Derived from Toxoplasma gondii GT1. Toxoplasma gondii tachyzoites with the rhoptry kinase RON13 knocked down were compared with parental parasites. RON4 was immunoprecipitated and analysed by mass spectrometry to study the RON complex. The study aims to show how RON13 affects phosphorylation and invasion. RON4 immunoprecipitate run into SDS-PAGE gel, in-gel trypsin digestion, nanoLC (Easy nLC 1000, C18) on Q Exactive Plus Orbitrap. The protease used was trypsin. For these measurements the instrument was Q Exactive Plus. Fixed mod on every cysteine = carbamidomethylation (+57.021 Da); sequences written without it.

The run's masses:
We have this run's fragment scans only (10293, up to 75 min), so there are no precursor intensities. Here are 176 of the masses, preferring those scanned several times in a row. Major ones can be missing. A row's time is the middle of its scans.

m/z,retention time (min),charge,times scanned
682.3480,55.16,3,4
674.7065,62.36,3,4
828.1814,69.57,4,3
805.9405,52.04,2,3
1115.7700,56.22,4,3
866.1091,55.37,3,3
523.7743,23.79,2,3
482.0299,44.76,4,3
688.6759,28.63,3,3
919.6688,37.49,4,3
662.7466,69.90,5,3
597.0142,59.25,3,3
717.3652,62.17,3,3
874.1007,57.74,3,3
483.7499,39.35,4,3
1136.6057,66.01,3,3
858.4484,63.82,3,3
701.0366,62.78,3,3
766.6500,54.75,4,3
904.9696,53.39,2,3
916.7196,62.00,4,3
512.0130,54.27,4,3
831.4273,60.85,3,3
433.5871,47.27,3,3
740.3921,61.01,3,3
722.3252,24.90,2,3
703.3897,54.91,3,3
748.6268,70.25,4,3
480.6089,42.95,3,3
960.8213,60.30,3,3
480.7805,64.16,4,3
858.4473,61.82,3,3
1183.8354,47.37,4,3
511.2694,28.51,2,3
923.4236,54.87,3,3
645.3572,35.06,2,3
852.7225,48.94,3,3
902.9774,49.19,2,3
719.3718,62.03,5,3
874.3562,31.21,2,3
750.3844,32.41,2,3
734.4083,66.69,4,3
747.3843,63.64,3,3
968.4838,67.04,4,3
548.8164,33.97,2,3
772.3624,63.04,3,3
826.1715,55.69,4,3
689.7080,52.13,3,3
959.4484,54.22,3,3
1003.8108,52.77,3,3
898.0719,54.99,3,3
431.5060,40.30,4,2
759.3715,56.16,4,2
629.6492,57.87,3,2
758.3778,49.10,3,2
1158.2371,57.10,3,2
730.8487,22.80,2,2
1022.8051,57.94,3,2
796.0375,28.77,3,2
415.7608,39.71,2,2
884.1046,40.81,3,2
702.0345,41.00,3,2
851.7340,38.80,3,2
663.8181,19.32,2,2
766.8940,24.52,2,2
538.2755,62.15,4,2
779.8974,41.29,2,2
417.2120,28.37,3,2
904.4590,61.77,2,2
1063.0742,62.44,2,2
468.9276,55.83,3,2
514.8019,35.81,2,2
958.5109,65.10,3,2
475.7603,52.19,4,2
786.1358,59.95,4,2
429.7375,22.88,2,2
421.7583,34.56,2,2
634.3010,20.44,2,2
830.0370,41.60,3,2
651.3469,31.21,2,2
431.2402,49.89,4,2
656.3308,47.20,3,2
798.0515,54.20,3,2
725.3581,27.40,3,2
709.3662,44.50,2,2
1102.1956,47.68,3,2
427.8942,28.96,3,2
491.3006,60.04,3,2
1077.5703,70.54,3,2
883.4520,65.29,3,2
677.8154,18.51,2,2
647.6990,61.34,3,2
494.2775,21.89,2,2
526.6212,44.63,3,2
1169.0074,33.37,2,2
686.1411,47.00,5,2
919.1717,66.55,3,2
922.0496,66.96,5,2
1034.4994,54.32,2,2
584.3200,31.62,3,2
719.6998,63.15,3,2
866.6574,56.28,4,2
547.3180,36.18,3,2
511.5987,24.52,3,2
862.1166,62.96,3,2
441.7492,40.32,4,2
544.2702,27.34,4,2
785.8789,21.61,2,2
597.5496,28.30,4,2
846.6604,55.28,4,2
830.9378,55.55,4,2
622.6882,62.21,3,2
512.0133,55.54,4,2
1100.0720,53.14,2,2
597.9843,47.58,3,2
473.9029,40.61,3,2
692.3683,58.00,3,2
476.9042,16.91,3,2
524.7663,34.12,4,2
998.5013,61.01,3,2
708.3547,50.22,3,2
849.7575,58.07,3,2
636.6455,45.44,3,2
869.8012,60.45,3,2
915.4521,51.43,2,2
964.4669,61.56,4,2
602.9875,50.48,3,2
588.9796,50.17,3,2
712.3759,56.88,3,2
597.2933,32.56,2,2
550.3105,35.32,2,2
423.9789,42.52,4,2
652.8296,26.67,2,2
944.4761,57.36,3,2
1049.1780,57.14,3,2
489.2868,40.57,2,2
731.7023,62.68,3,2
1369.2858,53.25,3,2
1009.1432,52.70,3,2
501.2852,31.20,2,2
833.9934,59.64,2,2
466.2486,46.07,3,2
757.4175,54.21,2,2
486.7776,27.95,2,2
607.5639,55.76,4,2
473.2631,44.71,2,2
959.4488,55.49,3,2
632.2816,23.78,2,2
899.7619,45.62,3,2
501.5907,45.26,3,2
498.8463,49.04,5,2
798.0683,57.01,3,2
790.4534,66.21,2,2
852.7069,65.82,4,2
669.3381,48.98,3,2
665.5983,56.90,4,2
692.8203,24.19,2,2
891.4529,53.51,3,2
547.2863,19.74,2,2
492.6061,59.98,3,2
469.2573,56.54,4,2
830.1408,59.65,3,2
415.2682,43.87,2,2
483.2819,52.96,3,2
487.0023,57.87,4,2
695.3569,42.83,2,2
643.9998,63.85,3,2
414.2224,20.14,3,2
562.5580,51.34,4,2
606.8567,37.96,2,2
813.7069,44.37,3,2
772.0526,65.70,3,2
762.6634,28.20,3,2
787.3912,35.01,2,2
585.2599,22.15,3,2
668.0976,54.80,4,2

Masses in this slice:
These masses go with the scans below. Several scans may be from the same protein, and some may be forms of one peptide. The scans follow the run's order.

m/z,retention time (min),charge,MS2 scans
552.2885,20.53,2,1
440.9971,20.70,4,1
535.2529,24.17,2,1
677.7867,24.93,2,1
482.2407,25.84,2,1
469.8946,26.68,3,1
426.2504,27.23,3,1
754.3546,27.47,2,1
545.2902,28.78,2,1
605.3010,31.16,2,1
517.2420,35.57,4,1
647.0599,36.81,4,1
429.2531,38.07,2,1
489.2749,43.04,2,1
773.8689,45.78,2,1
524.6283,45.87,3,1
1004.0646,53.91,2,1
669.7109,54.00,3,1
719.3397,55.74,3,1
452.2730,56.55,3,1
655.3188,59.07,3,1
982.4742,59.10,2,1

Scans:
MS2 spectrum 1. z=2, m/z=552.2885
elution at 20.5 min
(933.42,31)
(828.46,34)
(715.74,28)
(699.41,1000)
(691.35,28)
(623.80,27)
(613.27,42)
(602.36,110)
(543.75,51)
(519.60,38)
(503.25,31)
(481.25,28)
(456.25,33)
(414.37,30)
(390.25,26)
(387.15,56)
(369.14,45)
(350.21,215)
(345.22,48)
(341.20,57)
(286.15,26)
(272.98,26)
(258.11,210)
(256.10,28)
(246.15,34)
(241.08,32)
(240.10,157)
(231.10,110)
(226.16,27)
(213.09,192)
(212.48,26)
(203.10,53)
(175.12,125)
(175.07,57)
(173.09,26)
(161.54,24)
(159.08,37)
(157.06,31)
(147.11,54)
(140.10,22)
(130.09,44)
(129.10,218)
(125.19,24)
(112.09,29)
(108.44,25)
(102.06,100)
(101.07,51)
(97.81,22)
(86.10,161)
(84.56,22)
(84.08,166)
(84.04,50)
Putative IDs:
  SSTEPGTVVAR (confident, 99%)
Protein: Beta'-coat protein (TGGT1_235020, S7UVW7)
Interpreted peaks: 84.04 is immonium E-H2O | 102.06 is immonium E | 112.09 is immonium R-NH3 | 157.06 is b2-H2O+ | 159.08 is int(GT) | 175.07 is b2+ | 175.12 is y1+ | 203.10 is int(TE-CO) | 213.09 is int(TE-H2O) | 231.10 is int(TE) | 246.15 is y2+ | 258.11 is b3-H2O+ | 341.20 is y7-H2O++ | 345.22 is y3+ | 350.21 is y7++ | 387.15 is b4-H2O+ | 456.25 is y9-H2O++ | 602.36 is y6+ | 699.41 is y7+ | 828.46 is y8+

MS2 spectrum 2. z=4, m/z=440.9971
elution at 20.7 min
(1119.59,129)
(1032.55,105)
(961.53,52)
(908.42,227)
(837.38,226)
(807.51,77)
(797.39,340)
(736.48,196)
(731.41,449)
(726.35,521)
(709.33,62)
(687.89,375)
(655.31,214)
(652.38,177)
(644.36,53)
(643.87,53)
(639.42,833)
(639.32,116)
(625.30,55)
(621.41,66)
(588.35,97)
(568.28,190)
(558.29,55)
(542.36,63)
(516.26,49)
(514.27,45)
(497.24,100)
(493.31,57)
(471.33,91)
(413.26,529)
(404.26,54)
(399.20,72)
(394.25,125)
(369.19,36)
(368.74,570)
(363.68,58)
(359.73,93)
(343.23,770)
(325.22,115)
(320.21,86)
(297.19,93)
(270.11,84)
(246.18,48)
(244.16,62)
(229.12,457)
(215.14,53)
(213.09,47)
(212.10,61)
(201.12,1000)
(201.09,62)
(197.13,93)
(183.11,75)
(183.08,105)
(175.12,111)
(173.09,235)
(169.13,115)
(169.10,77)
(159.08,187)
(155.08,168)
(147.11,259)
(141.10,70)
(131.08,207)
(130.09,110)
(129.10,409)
Putative IDs:
  VEASAQRPDAPPAKPVK (confident, 99%)
Protein: GDA1/CD39 (Nucleoside phosphatase) family protein (TGGT1_277720, S7V0B7)
Interpreted peaks: 129.10 is y1-H2O+ | 130.09 is y1-NH3+ | 131.08 is int(AS-CO) | 141.10 is int(AP-CO) | 147.11 is y1+ | 159.08 is int(AS) | 169.10 is int(AP) | 169.13 is int(PV-CO) | 173.09 is int(EA-CO) | 183.08 is int(EA-H2O) | 197.13 is int(PV) | 201.09 is int(EA) | 201.12 is a2+ | 213.09 is int(PD) | 229.12 is b2+ | 246.18 is y2+ | 297.19 is int(PAK) | 320.21 is y6++ | 325.22 is y3-H2O+ | 343.23 is y3+ | 368.74 is y7++ | 394.25 is int(PPAK) | 404.26 is y8++ | 471.33 is y4+ | 493.31 is int(PAKPV) | 497.24 is int(QRPD) | 542.36 is y5+ | 588.35 is y11++ | 639.42 is y6+ | 652.38 is y12++ | 687.89 is y13++ | 731.41 is y14++ | 736.48 is y7+ | 807.51 is y8+

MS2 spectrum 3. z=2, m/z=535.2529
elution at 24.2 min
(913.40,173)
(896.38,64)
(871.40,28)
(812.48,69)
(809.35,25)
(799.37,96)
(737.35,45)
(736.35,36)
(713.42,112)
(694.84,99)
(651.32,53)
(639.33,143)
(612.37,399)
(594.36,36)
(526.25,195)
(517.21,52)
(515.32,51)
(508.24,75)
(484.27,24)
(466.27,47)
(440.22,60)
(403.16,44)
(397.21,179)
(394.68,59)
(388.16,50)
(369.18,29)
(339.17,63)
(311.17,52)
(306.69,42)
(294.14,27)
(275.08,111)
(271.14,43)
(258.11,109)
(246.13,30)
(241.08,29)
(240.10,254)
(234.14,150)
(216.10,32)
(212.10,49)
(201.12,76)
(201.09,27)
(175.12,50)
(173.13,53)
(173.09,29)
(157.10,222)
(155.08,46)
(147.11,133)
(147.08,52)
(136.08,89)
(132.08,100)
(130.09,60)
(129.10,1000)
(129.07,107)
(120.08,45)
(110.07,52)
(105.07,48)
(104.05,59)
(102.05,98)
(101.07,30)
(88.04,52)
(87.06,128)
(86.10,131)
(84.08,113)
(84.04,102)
Putative IDs:
  GVNCIEYSK (confident, 99%)
Protein: Beta'-coat protein (TGGT1_235020, S7UVW7)
Interpreted peaks: 84.04 is immonium E-H2O | 84.08 is immonium K-NH3 | 86.10 is immonium L/I | 87.06 is immonium N | 102.05 is immonium E | 129.10 is a2+ | 130.09 is y1-NH3+ | 136.08 is immonium Y | 147.11 is y1+ | 157.10 is b2+ | 234.14 is y2+ | 271.14 is b3+ | 275.08 is int(NC) | 388.16 is int(NCI) | 397.21 is y3+ | 403.16 is int(CIE) | 508.24 is y4-H2O+ | 517.21 is int(NCIE) | 526.25 is y4+ | 639.33 is y5+ | 799.37 is y6+ | 896.38 is y7-NH3+ | 913.40 is y7+

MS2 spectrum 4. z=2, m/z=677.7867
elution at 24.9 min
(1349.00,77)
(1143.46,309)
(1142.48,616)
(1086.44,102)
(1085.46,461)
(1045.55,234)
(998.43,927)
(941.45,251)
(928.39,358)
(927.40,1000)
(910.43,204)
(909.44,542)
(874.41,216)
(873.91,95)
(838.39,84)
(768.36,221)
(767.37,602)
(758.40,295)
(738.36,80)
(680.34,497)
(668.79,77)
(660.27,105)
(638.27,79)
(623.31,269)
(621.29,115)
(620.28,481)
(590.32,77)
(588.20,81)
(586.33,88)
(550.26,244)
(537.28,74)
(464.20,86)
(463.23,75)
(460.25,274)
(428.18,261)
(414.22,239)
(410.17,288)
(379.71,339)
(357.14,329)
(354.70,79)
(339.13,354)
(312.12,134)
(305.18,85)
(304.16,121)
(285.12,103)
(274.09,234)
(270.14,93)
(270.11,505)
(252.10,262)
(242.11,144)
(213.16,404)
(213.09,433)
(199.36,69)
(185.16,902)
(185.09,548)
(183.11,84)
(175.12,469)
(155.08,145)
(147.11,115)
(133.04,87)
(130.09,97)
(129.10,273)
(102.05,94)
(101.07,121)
Putative IDs:
  DPGSACSGYGVER (confident, 99%)
Protein: Beta'-coat protein (TGGT1_235020, S7UVW7)
Interpreted peaks: 102.05 is immonium E | 133.04 is immonium C(cam) | 155.08 is int(PG) | 175.12 is y1+ | 185.09 is a2+ | 213.09 is b2+ | 242.11 is a3+ | 252.10 is b3-H2O+ | 270.11 is b3+ | 304.16 is y2+ | 339.13 is b4-H2O+ | 357.14 is b4+ | 410.17 is b5-H2O+ | 428.18 is b5+ | 460.25 is y4+ | 464.20 is y8++ | 588.20 is b6+ | 620.28 is y12++ | 623.31 is y5+ | 668.79 is precursor-H2O++ | 680.34 is y6+ | 767.37 is y7+ | 927.40 is y8+ | 998.43 is y9+ | 1085.46 is y10+ | 1142.48 is y11+

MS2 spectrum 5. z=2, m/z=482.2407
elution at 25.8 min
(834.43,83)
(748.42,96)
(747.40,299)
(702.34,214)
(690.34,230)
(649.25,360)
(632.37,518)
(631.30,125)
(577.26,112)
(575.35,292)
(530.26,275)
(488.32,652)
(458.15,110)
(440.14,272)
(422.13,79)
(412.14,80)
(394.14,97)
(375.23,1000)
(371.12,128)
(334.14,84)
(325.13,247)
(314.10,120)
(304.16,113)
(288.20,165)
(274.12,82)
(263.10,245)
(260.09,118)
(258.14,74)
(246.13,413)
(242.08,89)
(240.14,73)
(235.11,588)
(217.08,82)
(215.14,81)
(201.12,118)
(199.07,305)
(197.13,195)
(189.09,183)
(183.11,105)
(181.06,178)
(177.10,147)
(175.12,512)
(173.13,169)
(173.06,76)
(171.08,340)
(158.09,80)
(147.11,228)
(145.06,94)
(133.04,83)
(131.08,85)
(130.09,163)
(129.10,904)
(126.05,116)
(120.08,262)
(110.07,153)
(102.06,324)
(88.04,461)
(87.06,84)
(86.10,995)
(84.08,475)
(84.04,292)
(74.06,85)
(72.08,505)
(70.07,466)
Putative IDs:
  ESDGSLSLR (confident, 99%)
Protein: GDA1/CD39 (Nucleoside phosphatase) family protein (TGGT1_277720, S7V0B7)
Interpreted peaks: 84.04 is immonium E-H2O | 86.10 is immonium L/I | 88.04 is immonium D | 102.06 is a1+ | 158.09 is y1-NH3+ | 175.12 is y1+ | 189.09 is a2+ | 199.07 is b2-H2O+ | 217.08 is b2+ | 240.14 is int(GSL-H2O) | 242.08 is int(SDG-H2O) | 258.14 is int(GSL) | 260.09 is int(SDG) | 288.20 is y2+ | 314.10 is b3-H2O+ | 371.12 is b4-H2O+ | 375.23 is y3+ | 458.15 is b5-H2O+ | 488.32 is y4+ | 575.35 is y5+ | 632.37 is y6+ | 747.40 is y7+ | 834.43 is y8+
Probable second peptide in the scan: DFATPEER, charge 2, m/z 482.72; its peaks: 263.10 is b2+ | 304.16 is y2+ | 334.14 is b3+ | 530.26 is y4+ | 631.30 is y5+ | 702.34 is y6+

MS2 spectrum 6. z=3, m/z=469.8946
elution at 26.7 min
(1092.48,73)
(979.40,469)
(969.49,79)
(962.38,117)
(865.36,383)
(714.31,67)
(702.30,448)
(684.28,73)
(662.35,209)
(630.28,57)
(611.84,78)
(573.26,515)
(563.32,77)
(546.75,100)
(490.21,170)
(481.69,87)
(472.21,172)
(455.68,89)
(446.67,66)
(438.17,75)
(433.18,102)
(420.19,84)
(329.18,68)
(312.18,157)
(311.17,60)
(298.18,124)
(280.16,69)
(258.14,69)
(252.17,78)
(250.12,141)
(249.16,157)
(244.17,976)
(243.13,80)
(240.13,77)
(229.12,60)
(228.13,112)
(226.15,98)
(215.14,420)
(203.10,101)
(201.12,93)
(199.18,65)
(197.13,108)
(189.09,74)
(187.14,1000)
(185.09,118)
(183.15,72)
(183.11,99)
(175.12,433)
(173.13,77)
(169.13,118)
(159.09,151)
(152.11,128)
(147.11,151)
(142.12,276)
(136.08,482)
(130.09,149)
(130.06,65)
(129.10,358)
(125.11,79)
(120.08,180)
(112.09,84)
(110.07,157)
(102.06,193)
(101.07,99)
Putative IDs:
  LTTLNYETCHR (confident, 99%)
Protein: GDA1/CD39 (Nucleoside phosphatase) family protein (TGGT1_277720, S7V0B7)
Interpreted peaks: 102.06 is immonium E | 110.07 is immonium H | 112.09 is immonium R-NH3 | 136.08 is immonium Y | 175.12 is y1+ | 185.09 is int(TT-H2O) | 187.14 is a2+ | 197.13 is b2-H2O+ | 203.10 is int(TT) | 215.14 is b2+ | 228.13 is int(LN) | 298.18 is b3-H2O+ | 311.17 is int(TLN-H2O) | 312.18 is y2+ | 329.18 is int(TLN) | 433.18 is y6++ | 472.21 is y3+ | 481.69 is y7-NH3++ | 490.21 is y7++ | 546.75 is y8++ | 573.26 is y4+ | 702.30 is y5+ | 865.36 is y6+ | 962.38 is y7-NH3+ | 979.40 is y7+ | 1092.48 is y8+

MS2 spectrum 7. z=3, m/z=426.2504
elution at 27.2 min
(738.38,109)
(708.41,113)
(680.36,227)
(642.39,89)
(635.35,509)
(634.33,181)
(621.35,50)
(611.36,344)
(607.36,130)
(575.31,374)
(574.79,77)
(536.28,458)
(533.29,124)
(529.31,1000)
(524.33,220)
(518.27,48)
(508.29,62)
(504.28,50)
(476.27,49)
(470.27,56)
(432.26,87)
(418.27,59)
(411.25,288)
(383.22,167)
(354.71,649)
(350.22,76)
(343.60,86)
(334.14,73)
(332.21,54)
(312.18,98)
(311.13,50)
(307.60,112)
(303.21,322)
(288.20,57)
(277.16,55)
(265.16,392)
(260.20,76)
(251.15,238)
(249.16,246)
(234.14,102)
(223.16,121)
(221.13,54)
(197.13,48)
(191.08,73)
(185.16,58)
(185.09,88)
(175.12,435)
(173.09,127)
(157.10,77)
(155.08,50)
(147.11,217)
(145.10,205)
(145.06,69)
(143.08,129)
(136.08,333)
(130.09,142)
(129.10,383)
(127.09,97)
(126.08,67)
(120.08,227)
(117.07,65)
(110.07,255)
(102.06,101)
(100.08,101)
Putative IDs:
  HLVGEVLPEKR (confident, 99%)
Protein: Cytochrome c1, heme protein (TGGT1_246540, S7W9J5)
Interpreted peaks: 102.06 is immonium E | 110.07 is immonium H | 126.08 is b2++ | 175.12 is y1+ | 223.16 is a2+ | 251.15 is b2+ | 265.16 is y4++ | 303.21 is y2+ | 332.21 is b3-H2O+ | 350.22 is b3+ | 432.26 is y3+ | 508.29 is a5+ | 518.27 is b5-H2O+ | 529.31 is y4+ | 536.28 is b5+ | 607.36 is a6+ | 635.35 is b6+ | 642.39 is y5+

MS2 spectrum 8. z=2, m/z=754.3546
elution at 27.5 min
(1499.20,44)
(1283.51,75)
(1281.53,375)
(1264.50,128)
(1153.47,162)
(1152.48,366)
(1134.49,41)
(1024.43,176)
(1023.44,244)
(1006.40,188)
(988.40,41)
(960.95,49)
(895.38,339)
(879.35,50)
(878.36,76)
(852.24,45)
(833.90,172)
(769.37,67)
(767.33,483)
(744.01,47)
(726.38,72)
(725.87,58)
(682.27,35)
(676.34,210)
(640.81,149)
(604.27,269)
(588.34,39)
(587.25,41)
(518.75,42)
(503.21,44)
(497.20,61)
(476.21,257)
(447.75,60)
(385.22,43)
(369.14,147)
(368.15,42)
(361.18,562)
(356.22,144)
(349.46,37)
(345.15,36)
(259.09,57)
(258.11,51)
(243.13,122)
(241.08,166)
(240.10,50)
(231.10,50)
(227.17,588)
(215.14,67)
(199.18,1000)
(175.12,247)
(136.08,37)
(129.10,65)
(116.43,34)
Putative IDs:
  LLEEQQYQDGER (confident, 99%)
Protein: Beta'-coat protein (TGGT1_235020, S7UVW7)
Interpreted peaks: 136.08 is immonium Y | 175.12 is y1+ | 199.18 is a2+ | 215.14 is int(LE-CO) | 227.17 is b2+ | 231.10 is int(EE-CO) | 240.10 is int(EQ-H2O) | 241.08 is int(EE-H2O) | 243.13 is int(LE) | 258.11 is int(EQ) | 259.09 is int(EE) | 356.22 is b3+ | 361.18 is y3+ | 476.21 is y4+ | 503.21 is y8-H2O++ | 587.25 is y5-NH3+ | 604.27 is y5+ | 767.33 is y6+ | 878.36 is y7-NH3+ | 895.38 is y7+ | 1006.40 is y8-NH3+ | 1023.44 is y8+ | 1134.49 is y9-H2O+ | 1152.48 is y9+ | 1264.50 is y10-NH3+ | 1281.53 is y10+

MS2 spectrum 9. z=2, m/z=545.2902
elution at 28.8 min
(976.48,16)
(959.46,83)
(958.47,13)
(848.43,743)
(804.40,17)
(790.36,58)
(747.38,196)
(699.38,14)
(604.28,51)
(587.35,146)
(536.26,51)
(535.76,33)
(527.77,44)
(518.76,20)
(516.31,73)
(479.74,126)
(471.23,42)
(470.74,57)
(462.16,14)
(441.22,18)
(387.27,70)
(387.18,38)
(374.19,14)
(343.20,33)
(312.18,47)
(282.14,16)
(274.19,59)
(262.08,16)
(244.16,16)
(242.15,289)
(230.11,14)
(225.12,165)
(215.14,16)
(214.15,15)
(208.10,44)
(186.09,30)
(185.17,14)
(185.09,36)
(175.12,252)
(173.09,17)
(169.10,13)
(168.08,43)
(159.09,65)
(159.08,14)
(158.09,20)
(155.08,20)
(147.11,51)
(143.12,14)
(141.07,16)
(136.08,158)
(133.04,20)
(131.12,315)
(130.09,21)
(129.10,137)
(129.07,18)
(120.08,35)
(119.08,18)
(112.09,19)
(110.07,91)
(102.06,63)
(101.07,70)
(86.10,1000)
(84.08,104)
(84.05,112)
Putative IDs:
  LQTCAELVR (confident, 99%)
Protein: Beta'-coat protein (TGGT1_235020, S7UVW7)
Interpreted peaks: 84.05 is immonium E-H2O | 86.10 is immonium L/I | 101.07 is immonium Q | 102.06 is immonium E | 112.09 is immonium R-NH3 | 133.04 is immonium C(cam) | 158.09 is y1-NH3+ | 175.12 is y1+ | 214.15 is a2+ | 225.12 is b2-NH3+ | 230.11 is int(QT) | 242.15 is b2+ | 262.08 is int(TC) | 274.19 is y2+ | 343.20 is b3+ | 374.19 is y6++ | 387.27 is y3+ | 462.16 is int(TCAE) | 479.74 is y8-H2O++ | 516.31 is y4+ | 587.35 is y5+ | 747.38 is y6+ | 848.43 is y7+ | 958.47 is y8-H2O+ | 959.46 is y8-NH3+ | 976.48 is y8+

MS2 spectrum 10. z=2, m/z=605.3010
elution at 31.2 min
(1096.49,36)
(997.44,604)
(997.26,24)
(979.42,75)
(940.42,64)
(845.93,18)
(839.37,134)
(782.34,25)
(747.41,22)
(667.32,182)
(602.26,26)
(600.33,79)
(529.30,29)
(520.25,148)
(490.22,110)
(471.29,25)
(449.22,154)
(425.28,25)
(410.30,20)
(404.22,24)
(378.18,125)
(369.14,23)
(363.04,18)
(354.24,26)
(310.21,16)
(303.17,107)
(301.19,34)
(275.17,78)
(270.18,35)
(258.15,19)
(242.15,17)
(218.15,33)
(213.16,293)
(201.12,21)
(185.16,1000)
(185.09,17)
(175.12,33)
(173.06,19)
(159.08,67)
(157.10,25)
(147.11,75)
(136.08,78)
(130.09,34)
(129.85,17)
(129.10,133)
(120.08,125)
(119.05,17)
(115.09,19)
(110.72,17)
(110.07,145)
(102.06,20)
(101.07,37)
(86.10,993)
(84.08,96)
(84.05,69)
Putative IDs:
  IVGTGDFAACAK (confident, 99%)
Protein: GDA1/CD39 (Nucleoside phosphatase) family protein (TGGT1_277720, S7V0B7)
Interpreted peaks: 84.08 is immonium K-NH3 | 86.10 is immonium L/I | 120.08 is immonium F | 129.10 is y1-H2O+ | 130.09 is y1-NH3+ | 147.11 is y1+ | 157.10 is int(VG) | 159.08 is int(GT) | 173.06 is int(GD) | 185.16 is a2+ | 201.12 is y2-NH3+ | 213.16 is b2+ | 218.15 is y2+ | 258.15 is int(VGT) | 270.18 is b3+ | 378.18 is y3+ | 449.22 is y4+ | 490.22 is y10-H2O++ | 520.25 is y5+ | 667.32 is y6+ | 782.34 is y7+ | 839.37 is y8+ | 940.42 is y9+ | 979.42 is y10-H2O+ | 997.44 is y10+

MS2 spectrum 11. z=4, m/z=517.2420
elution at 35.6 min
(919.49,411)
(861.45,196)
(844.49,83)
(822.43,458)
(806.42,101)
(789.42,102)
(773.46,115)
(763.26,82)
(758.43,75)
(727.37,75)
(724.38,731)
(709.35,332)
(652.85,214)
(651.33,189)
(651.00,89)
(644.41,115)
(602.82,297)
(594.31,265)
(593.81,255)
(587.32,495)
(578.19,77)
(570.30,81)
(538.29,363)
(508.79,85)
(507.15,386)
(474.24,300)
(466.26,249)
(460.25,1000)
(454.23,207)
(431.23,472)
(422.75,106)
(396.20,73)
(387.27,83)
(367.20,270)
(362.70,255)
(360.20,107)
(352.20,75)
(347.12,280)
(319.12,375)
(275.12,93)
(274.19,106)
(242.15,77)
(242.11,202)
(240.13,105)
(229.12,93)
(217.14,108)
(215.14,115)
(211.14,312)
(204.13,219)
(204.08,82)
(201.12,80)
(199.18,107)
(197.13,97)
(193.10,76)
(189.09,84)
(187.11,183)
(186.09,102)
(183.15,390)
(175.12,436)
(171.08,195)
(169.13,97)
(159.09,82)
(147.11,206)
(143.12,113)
Putative IDs:
  CWCAGQVETLHHLNAGGR (confident, 99%)
Protein: Beta'-coat protein (TGGT1_235020, S7UVW7)
Interpreted peaks: 159.09 is immonium W | 175.12 is y1+ | 186.09 is int(GQ) | 197.13 is int(TL-H2O) | 201.12 is int(VE-CO) | 215.14 is int(TL) | 229.12 is int(VE) | 275.12 is int(HH) | 319.12 is a2+ | 347.12 is b2+ | 352.20 is int(TLH) | 360.20 is y4+ | 362.70 is y7++ | 431.23 is y8++ | 474.24 is y5+ | 507.15 is b3+ | 538.29 is y10++ | 570.30 is y6-NH3+ | 578.19 is b4+ | 587.32 is y6+ | 593.81 is y11-H2O++ | 594.31 is y11-H2O++ 13C | 602.82 is y11++ | 724.38 is y7+ | 763.26 is b6+ | 861.45 is y8+

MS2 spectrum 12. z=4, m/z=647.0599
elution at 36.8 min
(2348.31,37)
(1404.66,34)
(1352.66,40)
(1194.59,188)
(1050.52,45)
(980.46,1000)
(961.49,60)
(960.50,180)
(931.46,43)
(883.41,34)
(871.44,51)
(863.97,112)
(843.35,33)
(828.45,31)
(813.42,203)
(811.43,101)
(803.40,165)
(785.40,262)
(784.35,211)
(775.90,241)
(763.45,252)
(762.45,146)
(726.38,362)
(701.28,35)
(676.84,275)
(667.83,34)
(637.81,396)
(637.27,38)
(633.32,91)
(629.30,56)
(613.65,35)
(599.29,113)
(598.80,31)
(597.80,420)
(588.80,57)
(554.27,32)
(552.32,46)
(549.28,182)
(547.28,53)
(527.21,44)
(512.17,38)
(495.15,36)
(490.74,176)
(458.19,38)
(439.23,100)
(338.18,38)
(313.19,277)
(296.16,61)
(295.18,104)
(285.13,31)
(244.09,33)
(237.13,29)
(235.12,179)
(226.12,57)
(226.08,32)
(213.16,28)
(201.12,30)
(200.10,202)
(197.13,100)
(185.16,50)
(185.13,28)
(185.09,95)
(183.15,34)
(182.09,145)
Putative IDs:
  SSSPSASDSSAAVVSAPHFTLTGHER (fairly confident, 90%)
Protein: Beta'-coat protein (TGGT1_235020, S7UVW7)
Interpreted peaks: 244.09 is b3-H2O+ | 458.19 is int(PSASD) | 549.28 is y9++ | 588.80 is y10-H2O++ | 597.80 is y10++ | 599.29 is y5+ | 633.32 is y11++ | 667.83 is y12-H2O++ | 676.84 is y12++ | 701.28 is b8-H2O+ | 726.38 is y13++ | 775.90 is y14++ | 811.43 is y15++ | 813.42 is y7+ | 960.50 is y8+ | 1194.59 is y10+ | 1352.66 is y12+
Probable second peptide in the scan: QAIPVFGCGSTR, charge 2, m/z 646.82; its peaks: 200.10 is b2+ | 313.19 is b3+ | 637.27 is y6+ | 784.35 is y7+ | 883.41 is y8+ | 980.46 is y9+

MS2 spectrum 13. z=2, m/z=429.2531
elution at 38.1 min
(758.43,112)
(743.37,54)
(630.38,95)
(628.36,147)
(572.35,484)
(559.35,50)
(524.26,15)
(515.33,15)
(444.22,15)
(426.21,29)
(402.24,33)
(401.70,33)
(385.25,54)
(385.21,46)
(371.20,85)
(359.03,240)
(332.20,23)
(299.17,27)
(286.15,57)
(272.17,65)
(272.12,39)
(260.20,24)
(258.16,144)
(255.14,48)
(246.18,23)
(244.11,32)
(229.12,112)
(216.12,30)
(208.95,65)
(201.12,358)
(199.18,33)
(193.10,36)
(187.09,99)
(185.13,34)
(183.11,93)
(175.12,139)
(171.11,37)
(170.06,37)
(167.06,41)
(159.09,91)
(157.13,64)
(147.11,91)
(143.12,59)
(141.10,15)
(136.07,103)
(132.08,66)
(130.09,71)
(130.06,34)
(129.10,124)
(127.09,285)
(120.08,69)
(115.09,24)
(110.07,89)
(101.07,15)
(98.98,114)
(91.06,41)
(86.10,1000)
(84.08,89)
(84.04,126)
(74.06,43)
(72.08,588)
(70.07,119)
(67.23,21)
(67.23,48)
Putative IDs:
  VWGIQVR (confident, 98%)
Protein: Beta'-coat protein (TGGT1_235020, S7UVW7)
Interpreted peaks: 72.08 is immonium V | 84.04 is immonium Q-NH3 | 86.10 is immonium L/I | 101.07 is immonium Q | 143.12 is int(GI-CO) | 159.09 is immonium W | 171.11 is int(GI) | 175.12 is y1+ | 244.11 is int(WG) | 258.16 is a2+ | 286.15 is b2+ | 299.17 is int(GIQ) | 371.20 is y6-NH3++ | 402.24 is y3+ | 515.33 is y4+ | 572.35 is y5+ | 758.43 is y6+

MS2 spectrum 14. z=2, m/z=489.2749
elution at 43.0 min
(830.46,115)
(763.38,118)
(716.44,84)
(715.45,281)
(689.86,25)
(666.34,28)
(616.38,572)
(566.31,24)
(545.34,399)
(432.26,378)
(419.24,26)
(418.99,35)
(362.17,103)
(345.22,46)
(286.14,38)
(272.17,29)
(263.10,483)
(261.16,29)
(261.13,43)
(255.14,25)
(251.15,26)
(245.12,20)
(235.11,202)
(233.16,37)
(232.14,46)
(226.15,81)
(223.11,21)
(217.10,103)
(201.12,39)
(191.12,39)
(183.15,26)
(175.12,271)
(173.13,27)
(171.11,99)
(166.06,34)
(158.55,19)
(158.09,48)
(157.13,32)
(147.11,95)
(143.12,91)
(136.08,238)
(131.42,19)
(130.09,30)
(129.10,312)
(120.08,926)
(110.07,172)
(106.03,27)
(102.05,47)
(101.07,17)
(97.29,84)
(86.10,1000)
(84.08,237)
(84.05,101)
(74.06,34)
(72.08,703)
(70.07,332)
Putative IDs:
  FDVALSLGR (confident, 99%)
Protein: Beta'-coat protein (TGGT1_235020, S7UVW7)
Interpreted peaks: 72.08 is immonium V | 86.10 is immonium L/I | 120.08 is immonium F | 143.12 is int(VA-CO) | 158.09 is y1-NH3+ | 171.11 is int(VA) | 173.13 is int(LS-CO) | 175.12 is y1+ | 201.12 is int(LS) | 232.14 is y2+ | 235.11 is a2+ | 263.10 is b2+ | 286.14 is int(DVA) | 345.22 is y3+ | 362.17 is b3+ | 432.26 is y4+ | 545.34 is y5+ | 616.38 is y6+ | 715.45 is y7+

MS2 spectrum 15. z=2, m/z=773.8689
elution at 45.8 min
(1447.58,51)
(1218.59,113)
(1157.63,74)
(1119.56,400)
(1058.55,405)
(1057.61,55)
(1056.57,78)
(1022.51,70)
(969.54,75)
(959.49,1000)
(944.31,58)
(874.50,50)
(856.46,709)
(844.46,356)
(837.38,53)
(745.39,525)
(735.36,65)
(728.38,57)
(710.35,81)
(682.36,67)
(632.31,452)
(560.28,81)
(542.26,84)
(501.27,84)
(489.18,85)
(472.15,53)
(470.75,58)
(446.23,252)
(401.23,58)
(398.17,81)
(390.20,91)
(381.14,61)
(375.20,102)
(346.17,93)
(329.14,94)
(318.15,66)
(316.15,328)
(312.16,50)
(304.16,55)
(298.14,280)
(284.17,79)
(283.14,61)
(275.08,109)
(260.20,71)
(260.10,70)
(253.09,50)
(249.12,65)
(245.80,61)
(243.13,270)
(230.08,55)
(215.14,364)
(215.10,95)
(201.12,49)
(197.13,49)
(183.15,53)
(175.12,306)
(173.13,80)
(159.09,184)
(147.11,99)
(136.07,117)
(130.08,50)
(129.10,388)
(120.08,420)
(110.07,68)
Putative IDs:
  VDNCVDVLWAAER (confident, 99%)
Protein: Beta'-coat protein (TGGT1_235020, S7UVW7)
Interpreted peaks: 159.09 is immonium W | 175.12 is y1+ | 215.10 is b2+ | 230.08 is int(DN) | 260.10 is int(CV) | 275.08 is int(NC) | 304.16 is y2+ | 329.14 is b3+ | 375.20 is y3+ | 446.23 is y4+ | 472.15 is b4-NH3+ | 489.18 is b4+ | 632.31 is y5+ | 728.38 is y6-NH3+ | 745.39 is y6+ | 844.46 is y7+ | 959.49 is y8+ | 1058.55 is y9+ | 1218.59 is y10+
Probable second peptide in the scan: LSDLPSSLFSPEQK, charge 2, m/z 774.40; its peaks: 147.11 is y1+ | 201.12 is b2+ | 316.15 is b3+ | 501.27 is y4+ | 735.36 is y6+ | 1022.51 is y9+ | 1119.56 is y10+

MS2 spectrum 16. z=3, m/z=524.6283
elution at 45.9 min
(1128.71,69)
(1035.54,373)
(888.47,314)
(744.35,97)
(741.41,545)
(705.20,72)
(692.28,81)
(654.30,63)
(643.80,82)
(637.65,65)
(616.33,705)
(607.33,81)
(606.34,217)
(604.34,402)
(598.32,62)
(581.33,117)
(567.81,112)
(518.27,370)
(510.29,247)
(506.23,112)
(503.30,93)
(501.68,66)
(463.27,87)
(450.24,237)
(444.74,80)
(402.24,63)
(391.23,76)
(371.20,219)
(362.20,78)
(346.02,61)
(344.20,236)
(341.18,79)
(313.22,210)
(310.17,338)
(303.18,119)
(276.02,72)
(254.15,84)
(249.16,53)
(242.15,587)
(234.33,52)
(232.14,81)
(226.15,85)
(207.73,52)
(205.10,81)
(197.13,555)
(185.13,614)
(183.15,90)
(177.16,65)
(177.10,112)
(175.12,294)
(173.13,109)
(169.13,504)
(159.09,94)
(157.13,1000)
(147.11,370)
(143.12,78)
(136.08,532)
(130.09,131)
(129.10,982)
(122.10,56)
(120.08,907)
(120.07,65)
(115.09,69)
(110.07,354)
Putative IDs:
  ALGVPVFFHTTAGVR (confident, 99%)
Protein: GDA1/CD39 (Nucleoside phosphatase) family protein (TGGT1_277720, S7V0B7)
Interpreted peaks: 110.07 is immonium H | 120.08 is immonium F | 157.13 is a2+ | 169.13 is int(VP-CO) | 175.12 is y1+ | 185.13 is b2+ | 197.13 is int(VP) | 242.15 is b3+ | 254.15 is int(GVP) | 344.20 is int(PVF) | 362.20 is y7-H2O++ | 371.20 is y7++ | 402.24 is y4+ | 444.74 is y8++ | 503.30 is y5+ | 518.27 is y9++ | 567.81 is y10++ | 604.34 is y6+ | 607.33 is y11-H2O++ | 616.33 is y11++ | 741.41 is y7+ | 888.47 is y8+ | 1035.54 is y9+

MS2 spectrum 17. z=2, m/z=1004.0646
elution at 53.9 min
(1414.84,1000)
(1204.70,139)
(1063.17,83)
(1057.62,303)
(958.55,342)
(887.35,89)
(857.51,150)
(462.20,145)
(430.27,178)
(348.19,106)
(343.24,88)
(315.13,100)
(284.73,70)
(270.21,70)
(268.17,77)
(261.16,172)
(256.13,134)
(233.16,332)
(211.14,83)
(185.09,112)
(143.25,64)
Putative IDs:
  FISSSAPLFVTGASLVSPVK (fairly confident, 90%)
Protein: GDA1/CD39 (Nucleoside phosphatase) family protein (TGGT1_277720, S7V0B7)
Interpreted peaks: 185.09 is int(SP) | 211.14 is int(PL) | 233.16 is a2+ | 256.13 is int(SAP) | 261.16 is b2+ | 343.24 is y3+ | 348.19 is b3+ | 430.27 is y4+ | 857.51 is y9+ | 958.55 is y10+ | 1057.62 is y11+ | 1204.70 is y12+ | 1414.84 is y14+

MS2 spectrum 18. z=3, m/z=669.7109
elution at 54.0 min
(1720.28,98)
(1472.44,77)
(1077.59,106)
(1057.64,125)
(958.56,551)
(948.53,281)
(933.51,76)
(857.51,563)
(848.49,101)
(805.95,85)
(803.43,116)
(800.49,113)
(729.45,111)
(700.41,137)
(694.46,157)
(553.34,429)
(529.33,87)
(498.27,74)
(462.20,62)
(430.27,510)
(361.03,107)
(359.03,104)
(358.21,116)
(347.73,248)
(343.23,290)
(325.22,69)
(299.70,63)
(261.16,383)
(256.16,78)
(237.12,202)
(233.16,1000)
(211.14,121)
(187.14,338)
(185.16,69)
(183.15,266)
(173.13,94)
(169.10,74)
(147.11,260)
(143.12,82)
Same neutral mass as scan 17, at another charge and at about the same time. Recurring here: that scan's b2+, y3+, y4+, y9+, y10+ and y11+.
Putative IDs:
  FISSSAPLFVTGASLVSPVK (confident, 99%)
Protein: GDA1/CD39 (Nucleoside phosphatase) family protein (TGGT1_277720, S7V0B7)
Interpreted peaks: 147.11 is y1+ | 169.10 is int(AP) | 183.15 is int(PL-CO) | 211.14 is int(PL) | 233.16 is a2+ | 256.16 is y5-H2O++ | 261.16 is b2+ | 325.22 is y3-H2O+ | 343.23 is y3+ | 358.21 is int(PLF) | 430.27 is y4+ | 529.33 is y5+ | 729.45 is y7+ | 800.49 is y8+ | 803.43 is b8+ | 857.51 is y9+ | 958.56 is y10+ | 1057.64 is y11+

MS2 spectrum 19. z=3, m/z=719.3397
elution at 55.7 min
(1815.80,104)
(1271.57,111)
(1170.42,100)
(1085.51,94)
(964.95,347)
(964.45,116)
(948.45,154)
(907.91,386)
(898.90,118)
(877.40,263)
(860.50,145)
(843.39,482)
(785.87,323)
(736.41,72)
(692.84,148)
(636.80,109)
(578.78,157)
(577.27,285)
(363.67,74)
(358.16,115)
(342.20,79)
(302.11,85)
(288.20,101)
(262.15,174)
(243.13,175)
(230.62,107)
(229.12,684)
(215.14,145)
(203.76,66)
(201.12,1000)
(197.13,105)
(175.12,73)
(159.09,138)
Putative IDs:
  DLLEDWLDAHAGKDWESR (confident, 99%)
Protein: GDA1/CD39 (Nucleoside phosphatase) family protein (TGGT1_277720, S7V0B7)
Interpreted peaks: 159.09 is immonium W | 175.12 is y1+ | 201.12 is a2+ | 215.14 is int(LE-CO) | 229.12 is b2+ | 243.13 is int(LE) | 262.15 is y2+ | 342.20 is b3+ | 358.16 is int(LED) | 577.27 is y4+ | 578.78 is y10++ | 692.84 is y12++ | 785.87 is y13++ | 843.39 is y14++ | 877.40 is y7+ | 898.90 is y15-H2O++ | 907.91 is y15++ | 948.45 is y8+ | 964.45 is y16++ | 1085.51 is y9+ | 1271.57 is y11+

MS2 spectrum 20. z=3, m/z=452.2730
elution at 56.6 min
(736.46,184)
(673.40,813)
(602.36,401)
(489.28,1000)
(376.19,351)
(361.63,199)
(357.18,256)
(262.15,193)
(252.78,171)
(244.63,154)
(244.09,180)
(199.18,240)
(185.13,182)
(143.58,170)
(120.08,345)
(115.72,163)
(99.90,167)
Putative IDs:
  LIQDIVALLNSR (fairly confident, 90%)
Protein: GDA1/CD39 (Nucleoside phosphatase) family protein (TGGT1_277720, S7V0B7)
Interpreted peaks: 185.13 is int(AL) | 199.18 is a2+ | 244.09 is int(QD) | 262.15 is y2+ | 357.18 is int(IQD) | 376.19 is y3+ | 489.28 is y4+ | 602.36 is y5+ | 673.40 is y6+

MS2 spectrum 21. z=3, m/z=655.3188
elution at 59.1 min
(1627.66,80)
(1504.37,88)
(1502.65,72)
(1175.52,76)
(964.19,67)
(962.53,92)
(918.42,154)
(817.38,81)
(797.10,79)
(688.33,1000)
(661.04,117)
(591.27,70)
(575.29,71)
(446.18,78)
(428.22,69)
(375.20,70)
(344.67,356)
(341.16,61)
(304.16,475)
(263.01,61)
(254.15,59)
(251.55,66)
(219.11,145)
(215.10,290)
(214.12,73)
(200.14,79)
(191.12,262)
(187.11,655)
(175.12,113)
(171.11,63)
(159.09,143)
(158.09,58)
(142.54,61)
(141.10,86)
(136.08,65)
Putative IDs:
  DVVNFLTWATEPTADER (confident, 99%)
Protein: Cytochrome c1, heme protein (TGGT1_246540, S7W9J5)
Interpreted peaks: 158.09 is y1-NH3+ | 159.09 is immonium W | 175.12 is y1+ | 187.11 is a2+ | 214.12 is int(VN) | 215.10 is b2+ | 304.16 is y2+ | 344.67 is y6++ | 375.20 is int(NFL) | 428.22 is b4+ | 575.29 is b5+ | 591.27 is y5+ | 688.33 is y6+ | 817.38 is y7+ | 918.42 is y8+ | 1175.52 is y10+

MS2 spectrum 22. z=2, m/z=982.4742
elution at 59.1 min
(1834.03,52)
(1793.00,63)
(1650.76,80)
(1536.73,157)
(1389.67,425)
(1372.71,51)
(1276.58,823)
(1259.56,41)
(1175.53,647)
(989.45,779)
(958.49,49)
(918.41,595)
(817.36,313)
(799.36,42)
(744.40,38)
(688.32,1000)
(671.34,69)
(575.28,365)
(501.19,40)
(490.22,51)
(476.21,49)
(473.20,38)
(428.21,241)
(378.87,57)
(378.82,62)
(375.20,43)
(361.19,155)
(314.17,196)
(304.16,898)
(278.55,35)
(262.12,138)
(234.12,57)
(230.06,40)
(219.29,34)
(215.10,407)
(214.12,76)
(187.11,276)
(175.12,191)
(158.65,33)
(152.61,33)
The same neutral mass as scan 21, at another charge and at about the same time. The peaks in common include scan 21's b4+, b5+, y1+, y2+, y6+, y7+, y8+ and y10+.
Putative IDs:
  DVVNFLTWATEPTADER (confident, 99%)
Protein: Cytochrome c1, heme protein (TGGT1_246540, S7W9J5)
Interpreted peaks: 175.12 is y1+ | 187.11 is a2+ | 214.12 is int(VN) | 215.10 is b2+ | 234.12 is int(NF-CO) | 262.12 is int(NF) | 304.16 is y2+ | 314.17 is b3+ | 361.19 is int(VNF) | 375.20 is int(NFL) | 428.21 is b4+ | 490.22 is y4+ | 575.28 is b5+ | 671.34 is b6-NH3+ | 688.32 is y6+ | 799.36 is y7-H2O+ | 817.36 is y7+ | 918.41 is y8+ | 989.45 is y9+ | 1175.53 is y10+ | 1259.56 is y11-NH3+ | 1276.58 is y11+ | 1389.67 is y12+ | 1536.73 is y13+ | 1650.76 is y14+

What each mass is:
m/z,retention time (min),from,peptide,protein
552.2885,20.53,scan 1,SSTEPGTVVAR,Beta'-coat protein (S7UVW7)
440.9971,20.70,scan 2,VEASAQRPDAPPAKPVK,GDA1/CD39 (Nucleoside phosphatase) family protein (S7V0B7)
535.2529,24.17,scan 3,GVNCIEYSK,Beta'-coat protein (S7UVW7)
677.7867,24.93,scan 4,DPGSACSGYGVER,Beta'-coat protein (S7UVW7)
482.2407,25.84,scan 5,ESDGSLSLR,GDA1/CD39 (Nucleoside phosphatase) family protein (S7V0B7)
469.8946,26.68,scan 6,LTTLNYETCHR,GDA1/CD39 (Nucleoside phosphatase) family protein (S7V0B7)
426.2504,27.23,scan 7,HLVGEVLPEKR,"Cytochrome c1, heme protein (S7W9J5)"
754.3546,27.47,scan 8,LLEEQQYQDGER,Beta'-coat protein (S7UVW7)
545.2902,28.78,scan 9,LQTCAELVR,Beta'-coat protein (S7UVW7)
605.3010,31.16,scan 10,IVGTGDFAACAK,GDA1/CD39 (Nucleoside phosphatase) family protein (S7V0B7)
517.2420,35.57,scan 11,CWCAGQVETLHHLNAGGR,Beta'-coat protein (S7UVW7)
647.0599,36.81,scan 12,SSSPSASDSSAAVVSAPHFTLTGHER,Beta'-coat protein (S7UVW7)
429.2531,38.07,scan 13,VWGIQVR,Beta'-coat protein (S7UVW7)
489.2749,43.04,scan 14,FDVALSLGR,Beta'-coat protein (S7UVW7)
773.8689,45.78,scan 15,VDNCVDVLWAAER,Beta'-coat protein (S7UVW7)
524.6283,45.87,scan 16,ALGVPVFFHTTAGVR,GDA1/CD39 (Nucleoside phosphatase) family protein (S7V0B7)
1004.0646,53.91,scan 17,FISSSAPLFVTGASLVSPVK,GDA1/CD39 (Nucleoside phosphatase) family protein (S7V0B7)
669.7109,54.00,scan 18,FISSSAPLFVTGASLVSPVK,GDA1/CD39 (Nucleoside phosphatase) family protein (S7V0B7)
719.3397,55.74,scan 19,DLLEDWLDAHAGKDWESR,GDA1/CD39 (Nucleoside phosphatase) family protein (S7V0B7)
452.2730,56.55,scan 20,LIQDIVALLNSR,GDA1/CD39 (Nucleoside phosphatase) family protein (S7V0B7)
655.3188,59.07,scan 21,DVVNFLTWATEPTADER,"Cytochrome c1, heme protein (S7W9J5)"
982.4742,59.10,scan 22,DVVNFLTWATEPTADER,"Cytochrome c1, heme protein (S7W9J5)"

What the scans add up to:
- Scans 1, 3, 4, 8, 9, 11, 12, 13, 14 and 15: 10 peptides of Beta'-coat protein (TGGT1_235020, S7UVW7). These scans cover residues 170-211, 377-388, 595-612, 699-716, 721-731, 800-812 and 1167-1179 of its 1256 residues.
- Scans 2, 5, 6, 10, 16, 17, 18, 19 and 20: 8 peptides of GDA1/CD39 (Nucleoside phosphatase) family protein (TGGT1_277720, S7V0B7). These scans cover residues 299-316, 341-352, 363-377, 622-633, 666-685 and 720-756 of its 857 residues.
- Scans 7, 21 and 22: 2 peptides of Cytochrome c1, heme protein (TGGT1_246540, S7W9J5). These scans cover residues 205-215 and 340-356 of its 398 residues.